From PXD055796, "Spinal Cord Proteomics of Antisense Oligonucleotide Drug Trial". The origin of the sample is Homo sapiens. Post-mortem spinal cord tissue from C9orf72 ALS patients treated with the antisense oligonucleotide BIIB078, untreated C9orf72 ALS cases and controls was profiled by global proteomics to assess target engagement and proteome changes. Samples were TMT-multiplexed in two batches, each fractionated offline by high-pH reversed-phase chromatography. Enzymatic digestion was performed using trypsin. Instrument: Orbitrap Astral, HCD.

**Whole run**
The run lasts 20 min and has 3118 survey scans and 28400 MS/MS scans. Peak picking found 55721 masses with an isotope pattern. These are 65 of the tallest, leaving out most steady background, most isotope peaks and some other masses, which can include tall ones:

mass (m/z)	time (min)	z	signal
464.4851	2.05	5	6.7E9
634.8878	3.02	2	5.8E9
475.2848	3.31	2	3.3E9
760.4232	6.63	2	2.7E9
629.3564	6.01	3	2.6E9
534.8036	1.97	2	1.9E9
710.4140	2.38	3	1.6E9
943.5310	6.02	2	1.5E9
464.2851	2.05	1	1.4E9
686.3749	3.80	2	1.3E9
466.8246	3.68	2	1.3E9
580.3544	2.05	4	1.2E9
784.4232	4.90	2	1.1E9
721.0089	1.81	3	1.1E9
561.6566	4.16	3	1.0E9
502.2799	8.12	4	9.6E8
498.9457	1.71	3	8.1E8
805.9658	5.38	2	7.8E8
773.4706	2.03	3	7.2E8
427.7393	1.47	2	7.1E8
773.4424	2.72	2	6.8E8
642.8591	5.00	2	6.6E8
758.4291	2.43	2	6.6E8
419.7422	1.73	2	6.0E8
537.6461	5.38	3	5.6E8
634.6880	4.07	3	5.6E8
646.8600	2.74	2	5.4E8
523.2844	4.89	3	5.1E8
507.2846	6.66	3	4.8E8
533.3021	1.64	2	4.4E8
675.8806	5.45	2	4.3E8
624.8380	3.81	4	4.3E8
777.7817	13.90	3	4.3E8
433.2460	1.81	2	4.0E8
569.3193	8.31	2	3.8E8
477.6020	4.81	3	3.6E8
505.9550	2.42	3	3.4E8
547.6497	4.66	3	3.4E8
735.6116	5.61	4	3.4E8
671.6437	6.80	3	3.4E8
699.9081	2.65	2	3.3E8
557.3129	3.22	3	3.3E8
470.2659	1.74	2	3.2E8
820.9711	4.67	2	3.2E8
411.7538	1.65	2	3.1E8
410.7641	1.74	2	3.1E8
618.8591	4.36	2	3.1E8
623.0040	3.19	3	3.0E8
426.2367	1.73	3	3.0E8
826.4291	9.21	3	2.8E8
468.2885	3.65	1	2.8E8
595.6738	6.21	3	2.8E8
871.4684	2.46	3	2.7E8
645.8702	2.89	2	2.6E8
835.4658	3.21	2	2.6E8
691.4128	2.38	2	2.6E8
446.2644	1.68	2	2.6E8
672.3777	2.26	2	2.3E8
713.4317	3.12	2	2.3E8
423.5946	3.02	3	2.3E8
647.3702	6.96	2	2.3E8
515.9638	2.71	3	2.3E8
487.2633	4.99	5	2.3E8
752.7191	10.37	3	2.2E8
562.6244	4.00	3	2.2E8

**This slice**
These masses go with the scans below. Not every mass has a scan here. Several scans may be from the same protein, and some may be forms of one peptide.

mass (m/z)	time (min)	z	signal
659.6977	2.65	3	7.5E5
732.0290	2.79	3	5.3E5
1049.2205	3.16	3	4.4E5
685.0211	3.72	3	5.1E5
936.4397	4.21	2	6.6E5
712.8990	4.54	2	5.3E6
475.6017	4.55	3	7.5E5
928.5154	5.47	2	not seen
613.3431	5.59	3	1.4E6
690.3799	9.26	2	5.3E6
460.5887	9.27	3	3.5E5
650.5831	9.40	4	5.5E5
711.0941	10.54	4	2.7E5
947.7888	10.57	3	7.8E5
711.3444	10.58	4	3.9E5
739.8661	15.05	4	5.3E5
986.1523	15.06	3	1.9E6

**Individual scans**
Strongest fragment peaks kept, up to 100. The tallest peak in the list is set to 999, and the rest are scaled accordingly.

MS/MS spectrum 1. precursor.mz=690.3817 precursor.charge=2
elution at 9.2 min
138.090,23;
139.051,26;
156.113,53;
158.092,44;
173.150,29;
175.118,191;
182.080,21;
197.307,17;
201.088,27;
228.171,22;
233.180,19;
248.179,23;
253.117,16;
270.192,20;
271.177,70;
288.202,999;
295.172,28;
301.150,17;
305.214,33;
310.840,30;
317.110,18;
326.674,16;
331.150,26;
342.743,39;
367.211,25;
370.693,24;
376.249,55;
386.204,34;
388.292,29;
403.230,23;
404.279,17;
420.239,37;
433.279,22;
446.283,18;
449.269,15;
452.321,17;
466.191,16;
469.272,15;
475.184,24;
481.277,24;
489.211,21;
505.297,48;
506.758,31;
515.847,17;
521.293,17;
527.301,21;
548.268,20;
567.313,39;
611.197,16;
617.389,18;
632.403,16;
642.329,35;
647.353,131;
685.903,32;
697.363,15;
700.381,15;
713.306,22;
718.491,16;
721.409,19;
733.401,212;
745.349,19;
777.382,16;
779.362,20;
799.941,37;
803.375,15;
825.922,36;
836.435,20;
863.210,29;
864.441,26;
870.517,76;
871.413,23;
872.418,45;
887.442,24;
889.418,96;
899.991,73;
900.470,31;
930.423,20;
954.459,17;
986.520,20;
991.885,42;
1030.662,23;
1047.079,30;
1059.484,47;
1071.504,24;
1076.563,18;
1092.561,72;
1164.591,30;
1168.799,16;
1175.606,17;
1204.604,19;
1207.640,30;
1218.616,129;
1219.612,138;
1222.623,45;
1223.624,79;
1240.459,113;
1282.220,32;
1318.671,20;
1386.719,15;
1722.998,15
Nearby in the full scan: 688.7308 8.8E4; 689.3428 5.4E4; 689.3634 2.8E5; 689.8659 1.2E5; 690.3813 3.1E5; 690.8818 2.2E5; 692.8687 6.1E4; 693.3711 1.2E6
Labelled peaks: 175.118 [y1 +R]; 288.202 [y2 +I]; 403.230 [y3 +D]; 647.353 [y5 +ML]; 376.249 [b1 +[TMTpro]-A]; 505.297 [b2 +E]; 733.401 [b4 +ID]; 864.441 [b5 +M]; 1092.561 [b7 +LD]; 158.092 [y1-NH3]; 270.192 [y2-H2O]; 271.177 [y2-NH3]; 386.204 [y3-NH3]; 745.349 [y6-NH3]; 475.184 [int DMLD]; 305.214 [tag ion]
Candidates:
* [TMTpro]-AEIDMLDIR - 0.99

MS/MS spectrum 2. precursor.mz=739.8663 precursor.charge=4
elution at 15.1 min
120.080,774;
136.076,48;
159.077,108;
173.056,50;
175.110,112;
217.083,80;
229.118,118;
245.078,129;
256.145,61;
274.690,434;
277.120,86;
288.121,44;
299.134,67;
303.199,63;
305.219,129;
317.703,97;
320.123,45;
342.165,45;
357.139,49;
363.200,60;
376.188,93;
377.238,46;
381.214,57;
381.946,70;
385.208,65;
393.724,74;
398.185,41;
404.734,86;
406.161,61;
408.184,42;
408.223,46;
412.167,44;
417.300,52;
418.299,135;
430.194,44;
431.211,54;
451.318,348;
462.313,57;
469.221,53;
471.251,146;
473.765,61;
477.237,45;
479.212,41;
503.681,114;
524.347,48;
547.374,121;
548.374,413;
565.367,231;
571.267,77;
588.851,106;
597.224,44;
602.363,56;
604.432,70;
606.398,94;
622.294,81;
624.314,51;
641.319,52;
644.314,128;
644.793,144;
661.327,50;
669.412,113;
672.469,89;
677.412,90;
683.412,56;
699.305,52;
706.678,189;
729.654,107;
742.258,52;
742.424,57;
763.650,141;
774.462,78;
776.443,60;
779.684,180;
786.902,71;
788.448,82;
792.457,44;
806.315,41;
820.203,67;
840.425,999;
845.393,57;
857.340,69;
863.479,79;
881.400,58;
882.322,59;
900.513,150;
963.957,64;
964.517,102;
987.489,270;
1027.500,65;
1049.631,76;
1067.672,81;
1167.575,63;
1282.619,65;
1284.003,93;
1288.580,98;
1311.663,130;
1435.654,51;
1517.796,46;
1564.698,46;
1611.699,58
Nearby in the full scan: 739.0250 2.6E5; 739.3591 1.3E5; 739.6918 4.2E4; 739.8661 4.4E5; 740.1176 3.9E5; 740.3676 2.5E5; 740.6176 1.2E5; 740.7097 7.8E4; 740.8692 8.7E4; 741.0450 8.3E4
Labelled peaks: 451.318 [y1 +K[TMTpro]]; 548.374 [y2 +P]; 274.690 [y2++]; 677.412 [y3 +E]; 863.479 [y5 +GE]; 964.517 [y6 +T]; 418.299 [b1 +[TMTpro]-L]; 565.367 [b2 +F]; 840.425 [b4 +C[Carbamidomethyl]D]; 987.489 [b5 +F]; 1288.580 [b8 +GDE]; 1435.654 [b9 +F]; 1564.698 [b10 +E]; 788.448 [y4-H2O]; 473.765 [y6-H2O++]; 288.121 [int TGE]; 320.123 [int DFG]; 376.188 [int FEV]; 406.161 [int EFE]; 431.211 [int LDTT]; 120.080 [Imm-F]
Candidates:
* [TMTpro]-LFC[Carbamidomethyl]DFGDEFEVLDTTGEEPK[TMTpro] - 0.99

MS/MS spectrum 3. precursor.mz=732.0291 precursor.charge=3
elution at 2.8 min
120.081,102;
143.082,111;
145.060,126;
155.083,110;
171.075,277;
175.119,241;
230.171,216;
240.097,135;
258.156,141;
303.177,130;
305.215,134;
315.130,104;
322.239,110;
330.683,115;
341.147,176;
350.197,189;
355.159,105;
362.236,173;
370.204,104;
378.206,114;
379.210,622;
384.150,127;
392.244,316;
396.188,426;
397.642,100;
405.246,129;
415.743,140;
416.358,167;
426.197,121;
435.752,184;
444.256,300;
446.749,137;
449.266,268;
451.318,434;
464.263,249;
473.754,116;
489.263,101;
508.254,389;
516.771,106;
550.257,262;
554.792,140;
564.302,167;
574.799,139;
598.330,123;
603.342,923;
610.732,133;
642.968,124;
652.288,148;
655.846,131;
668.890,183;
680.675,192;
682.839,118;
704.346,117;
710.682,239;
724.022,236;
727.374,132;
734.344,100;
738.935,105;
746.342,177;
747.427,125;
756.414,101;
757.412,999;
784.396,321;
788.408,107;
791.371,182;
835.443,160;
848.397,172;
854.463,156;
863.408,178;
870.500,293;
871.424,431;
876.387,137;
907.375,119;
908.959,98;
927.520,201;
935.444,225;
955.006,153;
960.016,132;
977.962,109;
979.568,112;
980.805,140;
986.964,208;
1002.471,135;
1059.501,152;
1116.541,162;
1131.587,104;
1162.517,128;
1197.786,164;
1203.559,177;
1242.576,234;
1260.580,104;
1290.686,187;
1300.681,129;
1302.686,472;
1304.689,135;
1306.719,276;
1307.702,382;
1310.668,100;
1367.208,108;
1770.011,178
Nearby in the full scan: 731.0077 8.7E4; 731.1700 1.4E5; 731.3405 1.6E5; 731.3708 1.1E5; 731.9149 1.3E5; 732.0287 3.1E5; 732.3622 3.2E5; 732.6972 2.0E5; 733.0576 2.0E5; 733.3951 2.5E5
Labelled peaks: 175.119 [y1 +R]; 508.254 [y4 +SVM[Oxidation]]; 791.371 [y7 +PAD]; 396.188 [y7++]; 848.397 [y8 +G]; 550.257 [y18+++]; 392.244 [b1 +[TMTpro]-S]; 449.266 [b2 +G]; 603.342 [b4 +PG]; 757.412 [b6 +PG]; 870.500 [b7 +L]; 927.520 [b8 +G]; 258.156 [y2-CH4SO]; 444.256 [y4-CH4SO]; 727.374 [y7-CH4SO]; 784.396 [y8-CH4SO]; 871.424 [y9-CH4SO]; 1059.501 [y11-CH4SO]; 1162.517 [y12-H2O]; 1203.559 [y13-CH4SO]; 1260.580 [y14-CH4SO]; 341.147 [int GPAD]; 305.215 [tag ion]
Candidates:
* [TMTpro]-SGPGPGLGSGSTSGPADSVM[Oxidation]R - 0.99

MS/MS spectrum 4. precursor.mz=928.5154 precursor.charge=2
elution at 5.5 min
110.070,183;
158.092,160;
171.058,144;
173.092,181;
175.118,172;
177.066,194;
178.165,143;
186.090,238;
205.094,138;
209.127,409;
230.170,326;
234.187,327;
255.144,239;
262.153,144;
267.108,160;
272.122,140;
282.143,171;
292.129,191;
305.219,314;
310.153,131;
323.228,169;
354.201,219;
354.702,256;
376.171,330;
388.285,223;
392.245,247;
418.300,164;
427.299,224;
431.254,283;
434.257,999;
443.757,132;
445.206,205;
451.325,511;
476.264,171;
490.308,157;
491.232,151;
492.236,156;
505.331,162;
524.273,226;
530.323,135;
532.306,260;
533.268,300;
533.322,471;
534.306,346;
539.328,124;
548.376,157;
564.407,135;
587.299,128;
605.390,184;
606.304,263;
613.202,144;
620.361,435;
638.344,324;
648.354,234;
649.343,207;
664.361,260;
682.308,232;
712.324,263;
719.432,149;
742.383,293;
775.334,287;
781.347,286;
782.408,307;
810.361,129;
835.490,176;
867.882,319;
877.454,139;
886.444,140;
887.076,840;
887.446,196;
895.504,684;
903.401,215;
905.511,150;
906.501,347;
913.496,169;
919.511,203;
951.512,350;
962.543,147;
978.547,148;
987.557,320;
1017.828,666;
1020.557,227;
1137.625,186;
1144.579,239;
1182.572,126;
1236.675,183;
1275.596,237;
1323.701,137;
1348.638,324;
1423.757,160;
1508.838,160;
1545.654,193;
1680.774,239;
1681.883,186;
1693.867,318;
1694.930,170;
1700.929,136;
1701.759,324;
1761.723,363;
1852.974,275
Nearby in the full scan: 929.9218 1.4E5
Labelled peaks: 451.325 [y1 +K[TMTpro]]; 564.407 [y2 +L]; 895.504 [y5 +DSE]; 1137.625 [y7 +NQ]; 1236.675 [y8 +V]; 392.245 [b1 +[TMTpro]-S]; 505.331 [b2 +L]; 620.361 [b3 +D]; 719.432 [b4 +V]; 1275.596 [b9-NH3]; 919.511 [precursor-H2O++]
Candidates:
* [TMTpro]-SLDVNQDSELK[TMTpro] - 0.90

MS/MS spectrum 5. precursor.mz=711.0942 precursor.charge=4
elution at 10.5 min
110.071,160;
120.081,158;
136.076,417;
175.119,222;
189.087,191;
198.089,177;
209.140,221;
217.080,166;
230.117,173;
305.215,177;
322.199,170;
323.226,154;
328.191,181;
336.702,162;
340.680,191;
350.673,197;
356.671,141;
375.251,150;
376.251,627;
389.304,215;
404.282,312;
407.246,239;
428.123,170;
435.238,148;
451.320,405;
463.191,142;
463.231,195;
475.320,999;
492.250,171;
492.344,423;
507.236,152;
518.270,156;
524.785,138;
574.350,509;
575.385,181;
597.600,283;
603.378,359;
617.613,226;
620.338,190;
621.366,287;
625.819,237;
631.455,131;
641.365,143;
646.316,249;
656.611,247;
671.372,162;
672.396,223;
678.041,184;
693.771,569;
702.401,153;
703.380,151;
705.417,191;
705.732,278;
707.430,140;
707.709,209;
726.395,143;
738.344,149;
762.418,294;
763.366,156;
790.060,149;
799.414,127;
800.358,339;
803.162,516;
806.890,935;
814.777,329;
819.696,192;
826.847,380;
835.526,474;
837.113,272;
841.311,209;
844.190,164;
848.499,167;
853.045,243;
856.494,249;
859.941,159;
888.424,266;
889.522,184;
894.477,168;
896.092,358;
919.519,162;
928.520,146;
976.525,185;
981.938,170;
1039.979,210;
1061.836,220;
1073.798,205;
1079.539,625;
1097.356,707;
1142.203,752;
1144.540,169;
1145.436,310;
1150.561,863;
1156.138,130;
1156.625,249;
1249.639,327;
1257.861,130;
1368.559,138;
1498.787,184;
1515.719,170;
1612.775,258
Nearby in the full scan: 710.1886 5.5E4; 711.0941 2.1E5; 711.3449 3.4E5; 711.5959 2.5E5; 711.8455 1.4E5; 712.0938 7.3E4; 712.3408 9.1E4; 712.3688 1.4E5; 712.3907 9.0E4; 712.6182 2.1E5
Labelled peaks: 175.119 [y1 +R]; 762.418 [y6]; 1150.561 [y9 +C[Carbamidomethyl]EV]; 1249.639 [y10 +V]; 1515.719 [y12 +EH]; 1612.775 [y13 +P]; 806.890 [y13++]; 888.424 [y14++ +Y]; 1039.979 [y17++ +TSD]; 376.251 [b1 +[TMTpro]-A]; 475.320 [b2 +V]; 603.378 [b3 +Q]; 981.938 [b14-H2O++]; 575.385 [a3]; 463.231 [int PEHV]; 110.071 [Imm-H]; 136.076 [Imm-Y]; 305.215 [tag ion]
Candidates:
* [TMTpro]-AVQC[Carbamidomethyl]TSDYPEHVC[Carbamidomethyl]EVLLTMER - 0.99

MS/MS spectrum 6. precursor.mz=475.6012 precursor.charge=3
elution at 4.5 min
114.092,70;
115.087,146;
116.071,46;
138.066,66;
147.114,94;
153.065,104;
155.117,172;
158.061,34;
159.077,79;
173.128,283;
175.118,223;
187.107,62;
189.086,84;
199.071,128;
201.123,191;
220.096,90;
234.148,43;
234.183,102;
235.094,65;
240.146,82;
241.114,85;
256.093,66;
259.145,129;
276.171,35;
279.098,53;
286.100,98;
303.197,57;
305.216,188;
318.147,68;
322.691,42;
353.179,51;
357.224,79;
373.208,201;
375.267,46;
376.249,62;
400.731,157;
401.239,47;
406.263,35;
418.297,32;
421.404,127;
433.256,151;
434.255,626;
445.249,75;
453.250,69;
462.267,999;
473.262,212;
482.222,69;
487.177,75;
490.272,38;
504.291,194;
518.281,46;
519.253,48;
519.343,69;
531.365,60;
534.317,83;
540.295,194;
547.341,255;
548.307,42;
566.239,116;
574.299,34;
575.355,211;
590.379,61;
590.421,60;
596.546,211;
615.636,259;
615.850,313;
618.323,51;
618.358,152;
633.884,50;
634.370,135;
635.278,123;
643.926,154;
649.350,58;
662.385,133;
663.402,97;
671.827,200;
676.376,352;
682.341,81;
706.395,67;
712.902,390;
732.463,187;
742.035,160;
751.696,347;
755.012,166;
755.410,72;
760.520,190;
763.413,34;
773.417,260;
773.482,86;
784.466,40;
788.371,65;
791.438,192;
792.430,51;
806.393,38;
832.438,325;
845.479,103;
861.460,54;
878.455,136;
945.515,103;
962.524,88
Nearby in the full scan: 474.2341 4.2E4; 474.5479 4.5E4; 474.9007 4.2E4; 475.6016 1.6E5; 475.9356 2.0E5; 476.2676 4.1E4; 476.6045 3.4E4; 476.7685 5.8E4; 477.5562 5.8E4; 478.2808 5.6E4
Labelled peaks: 175.118 [y1 +R]; 276.171 [y2 +T]; 462.267 [y4 +SV]; 575.355 [y5 +L]; 662.385 [y6 +S]; 791.438 [y7 +E]; 878.455 [y8 +S]; 434.255 [b1 +[TMTpro]-E]; 547.341 [b2 +I]; 634.370 [b3 +S]; 763.413 [b4 +E]; 357.224 [y3-H2O]; 445.249 [y4-NH3]; 322.691 [y6-H2O++]; 773.417 [y7-H2O]; 832.438 [b5-H2O]; 945.515 [b6-H2O]; 406.263 [a1]; 519.343 [a2]; 712.902 [precursor++]; 401.239 [int LSVT]; 305.216 [tag ion]
Candidates:
* [TMTpro]-EISESLSVTR - 0.99

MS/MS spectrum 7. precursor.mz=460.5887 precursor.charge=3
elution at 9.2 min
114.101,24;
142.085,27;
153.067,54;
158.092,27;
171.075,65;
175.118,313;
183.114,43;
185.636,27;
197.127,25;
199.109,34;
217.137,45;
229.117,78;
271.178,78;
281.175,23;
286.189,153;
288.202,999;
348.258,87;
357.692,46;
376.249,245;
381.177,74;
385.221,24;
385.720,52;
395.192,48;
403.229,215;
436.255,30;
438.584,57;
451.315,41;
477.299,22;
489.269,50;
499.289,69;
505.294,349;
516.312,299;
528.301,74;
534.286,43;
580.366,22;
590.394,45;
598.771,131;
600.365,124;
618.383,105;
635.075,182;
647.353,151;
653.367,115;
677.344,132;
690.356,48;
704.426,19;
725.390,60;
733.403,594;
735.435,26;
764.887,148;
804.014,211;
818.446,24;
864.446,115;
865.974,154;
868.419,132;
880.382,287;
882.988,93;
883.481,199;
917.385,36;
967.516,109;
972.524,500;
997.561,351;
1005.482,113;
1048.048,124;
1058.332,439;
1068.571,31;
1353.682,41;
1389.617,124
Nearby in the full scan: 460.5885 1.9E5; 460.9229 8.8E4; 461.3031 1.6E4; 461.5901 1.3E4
The same neutral mass as scan 1, in a different charge state and at about the same time. Shared peaks include that scan's b1, b2, b4, b5, y1, y2, y3 and y5.
Labelled peaks: 175.118 [y1 +R]; 288.202 [y2 +I]; 403.229 [y3 +D]; 516.312 [y4 +L]; 647.353 [y5 +M]; 376.249 [b1 +[TMTpro]-A]; 505.294 [b2 +E]; 618.383 [b3 +I]; 733.403 [b4 +D]; 864.446 [b5 +M]; 158.092 [y1-NH3]; 271.178 [y2-NH3]; 385.221 [y3-H2O]; 499.289 [y4-NH3]; 600.365 [b3-H2O]; 348.258 [a1]; 477.299 [a2]; 229.117 [int ID]
Candidates:
* [TMTpro]-AEIDMLDIR - 0.99

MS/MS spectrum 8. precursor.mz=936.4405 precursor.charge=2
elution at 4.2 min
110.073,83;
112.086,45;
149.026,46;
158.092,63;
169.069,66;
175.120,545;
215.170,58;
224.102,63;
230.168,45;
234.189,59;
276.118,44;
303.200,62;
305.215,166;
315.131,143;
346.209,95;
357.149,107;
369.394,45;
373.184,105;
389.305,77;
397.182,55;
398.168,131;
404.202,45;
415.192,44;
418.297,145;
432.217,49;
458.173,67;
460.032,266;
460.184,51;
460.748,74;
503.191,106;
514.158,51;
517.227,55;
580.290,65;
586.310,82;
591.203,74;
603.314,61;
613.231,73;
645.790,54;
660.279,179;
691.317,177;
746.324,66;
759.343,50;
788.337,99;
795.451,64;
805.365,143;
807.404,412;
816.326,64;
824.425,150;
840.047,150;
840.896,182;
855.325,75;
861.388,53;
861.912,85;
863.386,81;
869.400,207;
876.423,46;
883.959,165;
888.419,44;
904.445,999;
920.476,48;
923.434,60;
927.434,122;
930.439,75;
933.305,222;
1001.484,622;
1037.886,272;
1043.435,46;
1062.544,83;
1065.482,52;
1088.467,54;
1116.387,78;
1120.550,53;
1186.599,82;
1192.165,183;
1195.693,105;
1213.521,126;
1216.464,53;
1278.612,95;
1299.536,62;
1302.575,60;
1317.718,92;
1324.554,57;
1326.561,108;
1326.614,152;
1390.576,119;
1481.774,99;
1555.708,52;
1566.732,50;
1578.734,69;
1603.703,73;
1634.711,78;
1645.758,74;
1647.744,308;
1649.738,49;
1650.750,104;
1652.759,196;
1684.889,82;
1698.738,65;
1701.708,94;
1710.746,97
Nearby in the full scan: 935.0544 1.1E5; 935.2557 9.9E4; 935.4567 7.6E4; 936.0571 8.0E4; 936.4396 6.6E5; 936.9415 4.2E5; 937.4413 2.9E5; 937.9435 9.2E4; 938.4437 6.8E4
Labelled peaks: 175.120 [y1 +R]; 432.217 [y3 +QE]; 691.317 [y5 +C[Carbamidomethyl]V]; 805.365 [y6 +N]; 1065.482 [y8 +LM[Oxidation]]; 418.297 [b1 +[TMTpro]-L]; 807.404 [b4 +C[Carbamidomethyl]ND]; 920.476 [b5 +L]; 158.092 [y1-NH3]; 415.192 [y3-NH3]; 788.337 [y6-NH3]; 1001.484 [y8-CH4SO]; 1390.576 [y11-CH4SO]; 1324.554 [b8-NH3]; 904.445 [precursor-CH4SO++]; 927.434 [precursor-H2O++]; 112.086 [Imm-R-NH3]; 305.215 [tag ion]
Candidates:
* [TMTpro]-LC[Carbamidomethyl]NDLM[Oxidation]NC[Carbamidomethyl]VQER - 0.99

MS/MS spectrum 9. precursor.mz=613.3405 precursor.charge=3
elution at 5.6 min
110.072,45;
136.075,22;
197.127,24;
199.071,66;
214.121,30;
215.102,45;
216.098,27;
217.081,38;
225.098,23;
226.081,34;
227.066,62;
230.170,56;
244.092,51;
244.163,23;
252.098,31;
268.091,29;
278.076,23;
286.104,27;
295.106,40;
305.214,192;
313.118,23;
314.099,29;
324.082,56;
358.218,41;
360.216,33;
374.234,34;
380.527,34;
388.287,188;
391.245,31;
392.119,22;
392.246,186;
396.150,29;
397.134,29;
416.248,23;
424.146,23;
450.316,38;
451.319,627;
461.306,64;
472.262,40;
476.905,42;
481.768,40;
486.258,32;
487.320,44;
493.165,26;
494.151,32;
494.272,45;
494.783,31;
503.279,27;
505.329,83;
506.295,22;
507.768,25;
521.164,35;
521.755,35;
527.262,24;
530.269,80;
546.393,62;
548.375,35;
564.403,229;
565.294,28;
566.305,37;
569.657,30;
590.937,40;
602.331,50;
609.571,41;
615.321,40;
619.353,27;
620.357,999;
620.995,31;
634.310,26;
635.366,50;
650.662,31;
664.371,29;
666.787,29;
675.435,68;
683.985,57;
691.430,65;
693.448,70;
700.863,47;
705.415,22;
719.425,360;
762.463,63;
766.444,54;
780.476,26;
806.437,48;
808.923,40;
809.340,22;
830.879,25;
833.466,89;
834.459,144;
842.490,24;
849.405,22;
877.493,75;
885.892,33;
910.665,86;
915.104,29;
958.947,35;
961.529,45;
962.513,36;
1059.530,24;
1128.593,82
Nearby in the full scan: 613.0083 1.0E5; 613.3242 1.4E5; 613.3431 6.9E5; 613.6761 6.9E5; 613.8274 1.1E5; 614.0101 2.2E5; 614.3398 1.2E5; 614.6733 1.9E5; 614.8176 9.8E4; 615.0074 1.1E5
Labelled peaks: 451.319 [y1 +K[TMTpro]]; 564.403 [y2 +L]; 693.448 [y3 +E]; 762.463 [y4 +S[Dehydrated]]; 877.493 [y5 +D]; 503.279 [y6++ +Q]; 392.246 [b1 +[TMTpro]-S]; 505.329 [b2 +L]; 620.357 [b3 +D]; 719.425 [b4 +V]; 833.466 [b5 +N]; 961.529 [b6 +Q]; 546.393 [y2-H2O]; 675.435 [y3-H2O]; 494.272 [y6-H2O++]; 487.320 [b2-H2O]; 1059.530 [b7-NH3]; 691.430 [a4]; 199.071 [int S[Dehydrated]E]; 215.102 [int DV]; 216.098 [int QD-CO]; 244.092 [int QD]; 314.099 [int DS[Dehydrated]E]; 305.214 [tag ion]
Candidates:
* [TMTpro]-SLDVNQDS[Dehydrated]ELK[TMTpro] - 0.45
* [TMTpro]-SLDVNQD[Dehydrated]SELK[TMTpro] - 0.40
* none of these - 0.15

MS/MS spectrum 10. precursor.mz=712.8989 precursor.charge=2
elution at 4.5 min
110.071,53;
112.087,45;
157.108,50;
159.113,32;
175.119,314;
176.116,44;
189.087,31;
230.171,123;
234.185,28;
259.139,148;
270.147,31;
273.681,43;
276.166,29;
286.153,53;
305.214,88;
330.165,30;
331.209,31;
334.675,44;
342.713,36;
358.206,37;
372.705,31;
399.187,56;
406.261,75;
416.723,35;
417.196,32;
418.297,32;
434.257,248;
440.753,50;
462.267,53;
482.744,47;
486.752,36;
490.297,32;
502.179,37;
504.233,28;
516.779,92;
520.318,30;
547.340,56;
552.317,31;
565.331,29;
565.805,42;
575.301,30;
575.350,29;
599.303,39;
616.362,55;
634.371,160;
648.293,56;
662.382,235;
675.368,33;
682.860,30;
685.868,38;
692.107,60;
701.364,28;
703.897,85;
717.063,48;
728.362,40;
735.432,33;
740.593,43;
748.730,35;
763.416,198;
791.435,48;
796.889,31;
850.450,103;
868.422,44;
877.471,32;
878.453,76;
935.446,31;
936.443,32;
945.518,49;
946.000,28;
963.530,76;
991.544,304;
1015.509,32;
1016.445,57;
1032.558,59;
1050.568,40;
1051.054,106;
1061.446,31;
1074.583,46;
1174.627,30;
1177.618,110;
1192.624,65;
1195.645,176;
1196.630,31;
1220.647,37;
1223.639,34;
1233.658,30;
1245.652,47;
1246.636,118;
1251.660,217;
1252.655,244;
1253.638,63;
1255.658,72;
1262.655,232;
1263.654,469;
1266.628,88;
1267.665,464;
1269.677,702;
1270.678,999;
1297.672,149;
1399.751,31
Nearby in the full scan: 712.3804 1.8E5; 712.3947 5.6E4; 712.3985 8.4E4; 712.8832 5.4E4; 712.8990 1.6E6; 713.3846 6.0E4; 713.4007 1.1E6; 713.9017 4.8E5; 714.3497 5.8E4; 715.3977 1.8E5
Same neutral mass as scan 6, at another charge and at about the same time. Shared peaks include that scan's b3, b4, y1, y2, y4, y5, y6 and y8.
Labelled peaks: 175.119 [y1 +R]; 276.166 [y2 +T]; 462.267 [y4 +SV]; 575.350 [y5 +L]; 662.382 [y6 +S]; 878.453 [y8 +SE]; 991.544 [y9 +I]; 434.257 [b1 +[TMTpro]-E]; 547.340 [b2 +I]; 634.371 [b3 +S]; 763.416 [b4 +E]; 850.450 [b5 +S]; 963.530 [b6 +L]; 1050.568 [b7 +S]; 157.108 [y1-H2O]; 259.139 [y2-NH3]; 358.206 [y3-NH3]; 616.362 [b3-H2O]; 945.518 [b6-H2O]; 1032.558 [b7-H2O]; 406.261 [a1]; 703.897 [precursor-H2O++]; 330.165 [int ISE]; 417.196 [int ISES]; 112.087 [Imm-R-NH3]; 305.214 [tag ion]
Candidates:
* [TMTpro]-EISESLSVTR - 0.99

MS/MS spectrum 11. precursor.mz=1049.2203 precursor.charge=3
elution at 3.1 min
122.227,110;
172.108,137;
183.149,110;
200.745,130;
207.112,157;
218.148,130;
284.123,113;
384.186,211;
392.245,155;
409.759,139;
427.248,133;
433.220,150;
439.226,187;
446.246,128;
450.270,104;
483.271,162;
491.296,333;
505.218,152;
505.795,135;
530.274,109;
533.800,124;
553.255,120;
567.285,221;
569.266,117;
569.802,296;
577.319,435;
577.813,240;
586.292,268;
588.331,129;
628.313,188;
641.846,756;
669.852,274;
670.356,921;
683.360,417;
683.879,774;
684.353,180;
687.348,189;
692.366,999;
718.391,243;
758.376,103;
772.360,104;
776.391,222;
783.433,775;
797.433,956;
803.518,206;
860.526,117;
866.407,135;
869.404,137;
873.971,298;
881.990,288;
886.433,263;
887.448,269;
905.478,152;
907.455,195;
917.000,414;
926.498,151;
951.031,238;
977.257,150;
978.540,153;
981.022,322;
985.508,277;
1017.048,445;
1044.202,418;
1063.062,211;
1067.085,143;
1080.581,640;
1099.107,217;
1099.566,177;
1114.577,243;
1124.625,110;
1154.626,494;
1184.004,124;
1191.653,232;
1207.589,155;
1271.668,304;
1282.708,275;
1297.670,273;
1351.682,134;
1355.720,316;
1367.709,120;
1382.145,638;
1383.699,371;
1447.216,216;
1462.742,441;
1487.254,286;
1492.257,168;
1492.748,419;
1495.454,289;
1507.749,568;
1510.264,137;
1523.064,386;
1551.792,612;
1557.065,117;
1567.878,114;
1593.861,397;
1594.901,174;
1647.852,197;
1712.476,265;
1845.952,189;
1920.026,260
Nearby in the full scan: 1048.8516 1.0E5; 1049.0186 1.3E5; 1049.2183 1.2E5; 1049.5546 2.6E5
Labelled peaks: 586.292 [y6]; 687.348 [y7 +T]; 758.376 [y8 +A]; 886.433 [y9 +Q]; 985.508 [y10 +V]; 1383.699 [y14]; 1551.792 [y16 +PA]; 776.391 [y16++]; 1154.626 [b8]; 577.813 [b8++]; 641.846 [b9++ +Q]; 692.366 [b10++ +T]; 1593.861 [b12 +PL]; 797.433 [b12++]; 917.000 [b15++ +PAA]; 981.022 [b16++ +Q]; 1080.581 [b18++ +AQ]; 569.266 [y6-NH3]; 869.404 [y9-NH3]; 1647.852 [y17-NH3]; 1845.952 [y19-NH3]; 683.360 [b10-H2O++]; 1271.668 [b22-NH3++]; 284.123 [int GPE]; 439.226 [int PAAQA]; 450.270 [int PLPAA]; 567.285 [int PAAQAQ]
Candidates:
* [TMTpro]-RAEGLGHEQTPLPAAQAQVQATGPEAGR selected as M+1 - 0.90

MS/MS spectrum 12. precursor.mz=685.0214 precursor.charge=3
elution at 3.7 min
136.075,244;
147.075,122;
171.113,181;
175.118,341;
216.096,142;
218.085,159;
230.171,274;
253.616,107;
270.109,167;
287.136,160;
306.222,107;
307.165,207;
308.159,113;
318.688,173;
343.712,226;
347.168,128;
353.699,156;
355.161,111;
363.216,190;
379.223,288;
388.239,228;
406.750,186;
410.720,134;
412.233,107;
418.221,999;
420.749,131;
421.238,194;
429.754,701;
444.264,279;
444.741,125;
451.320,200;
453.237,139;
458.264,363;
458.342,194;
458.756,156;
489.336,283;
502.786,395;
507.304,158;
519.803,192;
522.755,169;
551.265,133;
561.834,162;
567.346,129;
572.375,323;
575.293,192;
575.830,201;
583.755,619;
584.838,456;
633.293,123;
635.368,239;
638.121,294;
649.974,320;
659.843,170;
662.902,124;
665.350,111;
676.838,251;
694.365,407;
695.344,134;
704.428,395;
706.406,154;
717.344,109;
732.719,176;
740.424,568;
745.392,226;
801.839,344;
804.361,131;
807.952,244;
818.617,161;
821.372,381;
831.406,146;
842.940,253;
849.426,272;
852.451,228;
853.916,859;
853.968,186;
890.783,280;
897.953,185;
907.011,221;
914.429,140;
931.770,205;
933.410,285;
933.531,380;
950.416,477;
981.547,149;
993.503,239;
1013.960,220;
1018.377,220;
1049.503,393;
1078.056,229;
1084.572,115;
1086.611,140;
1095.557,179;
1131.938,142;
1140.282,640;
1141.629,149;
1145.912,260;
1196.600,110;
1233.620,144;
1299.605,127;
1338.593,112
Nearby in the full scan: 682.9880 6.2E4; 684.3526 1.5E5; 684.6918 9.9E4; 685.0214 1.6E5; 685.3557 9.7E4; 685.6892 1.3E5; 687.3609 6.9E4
Labelled peaks: 175.118 [y1 +R]; 347.168 [y3 +GD]; 633.293 [y6 +SQA]; 821.372 [y8 +ST]; 950.416 [y9 +E]; 489.336 [b2 +[TMTpro]-AL]; 704.428 [b4 +TN]; 933.531 [b7 +ATG]; 572.375 [b3-H2O]; 1086.611 [b9-NH3]
Candidates:
* [TMTpro]-ALTNATGAVESTSQAGDR - 0.90

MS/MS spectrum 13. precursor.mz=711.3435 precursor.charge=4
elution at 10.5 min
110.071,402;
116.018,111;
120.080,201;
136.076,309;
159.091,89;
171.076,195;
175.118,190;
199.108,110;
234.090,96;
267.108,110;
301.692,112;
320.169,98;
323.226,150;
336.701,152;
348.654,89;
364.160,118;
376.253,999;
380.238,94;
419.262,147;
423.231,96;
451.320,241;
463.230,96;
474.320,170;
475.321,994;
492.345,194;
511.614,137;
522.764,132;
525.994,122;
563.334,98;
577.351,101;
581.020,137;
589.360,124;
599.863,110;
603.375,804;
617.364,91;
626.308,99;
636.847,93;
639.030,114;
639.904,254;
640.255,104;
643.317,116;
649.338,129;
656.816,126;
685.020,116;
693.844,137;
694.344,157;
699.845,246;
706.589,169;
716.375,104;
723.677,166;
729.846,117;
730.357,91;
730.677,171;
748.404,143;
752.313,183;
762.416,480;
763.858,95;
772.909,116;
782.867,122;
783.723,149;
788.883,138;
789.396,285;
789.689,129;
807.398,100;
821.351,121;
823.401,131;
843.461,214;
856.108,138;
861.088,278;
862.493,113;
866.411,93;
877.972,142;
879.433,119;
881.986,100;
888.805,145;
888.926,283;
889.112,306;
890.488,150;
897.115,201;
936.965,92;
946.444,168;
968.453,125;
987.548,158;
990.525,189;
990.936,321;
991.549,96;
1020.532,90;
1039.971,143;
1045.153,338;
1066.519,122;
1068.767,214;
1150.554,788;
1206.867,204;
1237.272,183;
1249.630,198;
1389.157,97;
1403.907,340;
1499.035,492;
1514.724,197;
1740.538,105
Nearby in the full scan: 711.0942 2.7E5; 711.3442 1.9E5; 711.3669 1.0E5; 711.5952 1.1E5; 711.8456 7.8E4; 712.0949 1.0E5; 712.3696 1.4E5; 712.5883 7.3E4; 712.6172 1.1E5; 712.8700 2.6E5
Labelled peaks: 175.118 [y1 +R]; 649.338 [y5]; 762.416 [y6 +L]; 990.525 [y8 +EV]; 1150.554 [y9 +C[Carbamidomethyl]]; 1249.630 [y10 +V]; 693.844 [y11++ +H]; 1039.971 [y17++]; 789.689 [y19+++ +QC[Carbamidomethyl]]; 376.253 [b1 +[TMTpro]-A]; 475.321 [b2 +V]; 603.375 [b3 +Q]; 1066.519 [b7]; 990.936 [b14++]; 843.461 [y7-H2O]; 879.433 [y14-H2O++]; 706.589 [precursor-H2O++++]; 364.160 [int PEH]; 463.230 [int PEHV]; 110.071 [Imm-H]; 136.076 [Imm-Y]; 694.344 [y11++ iso1]
Candidates:
* [TMTpro]-AVQC[Carbamidomethyl]TSDYPEHVC[Carbamidomethyl]EVLLTMER selected as M+1 - 0.99

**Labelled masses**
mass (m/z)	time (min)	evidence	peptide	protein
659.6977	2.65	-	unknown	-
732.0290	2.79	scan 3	[TMTpro]-SGPGPGLGSGSTSGPADSVM[Oxidation]R	MAP6
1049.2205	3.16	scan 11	[TMTpro]-RAEGLGHEQTPLPAAQAQVQATGPEAGR selected as M+1	MAP6
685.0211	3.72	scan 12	[TMTpro]-ALTNATGAVESTSQAGDR	PACSIN1
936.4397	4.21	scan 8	[TMTpro]-LC[Carbamidomethyl]NDLM[Oxidation]NC[Carbamidomethyl]VQER	PACSIN1
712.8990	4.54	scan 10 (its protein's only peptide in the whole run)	[TMTpro]-EISESLSVTR	COL28A1 (rests on one peptide)
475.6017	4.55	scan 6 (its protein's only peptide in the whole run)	[TMTpro]-EISESLSVTR	COL28A1 (rests on one peptide)
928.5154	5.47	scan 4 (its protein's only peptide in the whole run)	[TMTpro]-SLDVNQDSELK[TMTpro]	S100A13 (rests on one peptide)
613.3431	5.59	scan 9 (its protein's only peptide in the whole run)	[TMTpro]-SLDVNQDS[Dehydrated]ELK[TMTpro] (site uncertain)	S100A13 (rests on one peptide)
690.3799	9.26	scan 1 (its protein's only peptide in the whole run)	[TMTpro]-AEIDMLDIR	ANXA4 (rests on one peptide)
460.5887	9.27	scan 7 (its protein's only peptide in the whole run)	[TMTpro]-AEIDMLDIR	ANXA4 (rests on one peptide)
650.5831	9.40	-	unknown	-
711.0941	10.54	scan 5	[TMTpro]-AVQC[Carbamidomethyl]TSDYPEHVC[Carbamidomethyl]EVLLTMER	SART3
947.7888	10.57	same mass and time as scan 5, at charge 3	[TMTpro]-AVQC[Carbamidomethyl]TSDYPEHVC[Carbamidomethyl]EVLLTMER	SART3
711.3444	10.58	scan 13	[TMTpro]-AVQC[Carbamidomethyl]TSDYPEHVC[Carbamidomethyl]EVLLTMER selected as M+1	SART3
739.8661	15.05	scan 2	[TMTpro]-LFC[Carbamidomethyl]DFGDEFEVLDTTGEEPK[TMTpro]	UBA6
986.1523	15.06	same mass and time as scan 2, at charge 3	[TMTpro]-LFC[Carbamidomethyl]DFGDEFEVLDTTGEEPK[TMTpro]	UBA6

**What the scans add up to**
- Scans 3 and 11: 2 peptides of Microtubule-associated protein 6 (MAP6, Q96JE9). These scans cover residues 102-122 and 250-277 of its 813 residues.
- Scans 8 and 12: 2 peptides of Protein kinase C and casein kinase substrate in neurons protein 1 (PACSIN1, Q9BY11). These scans cover residues 38-49 and 327-344 of its 444 residues.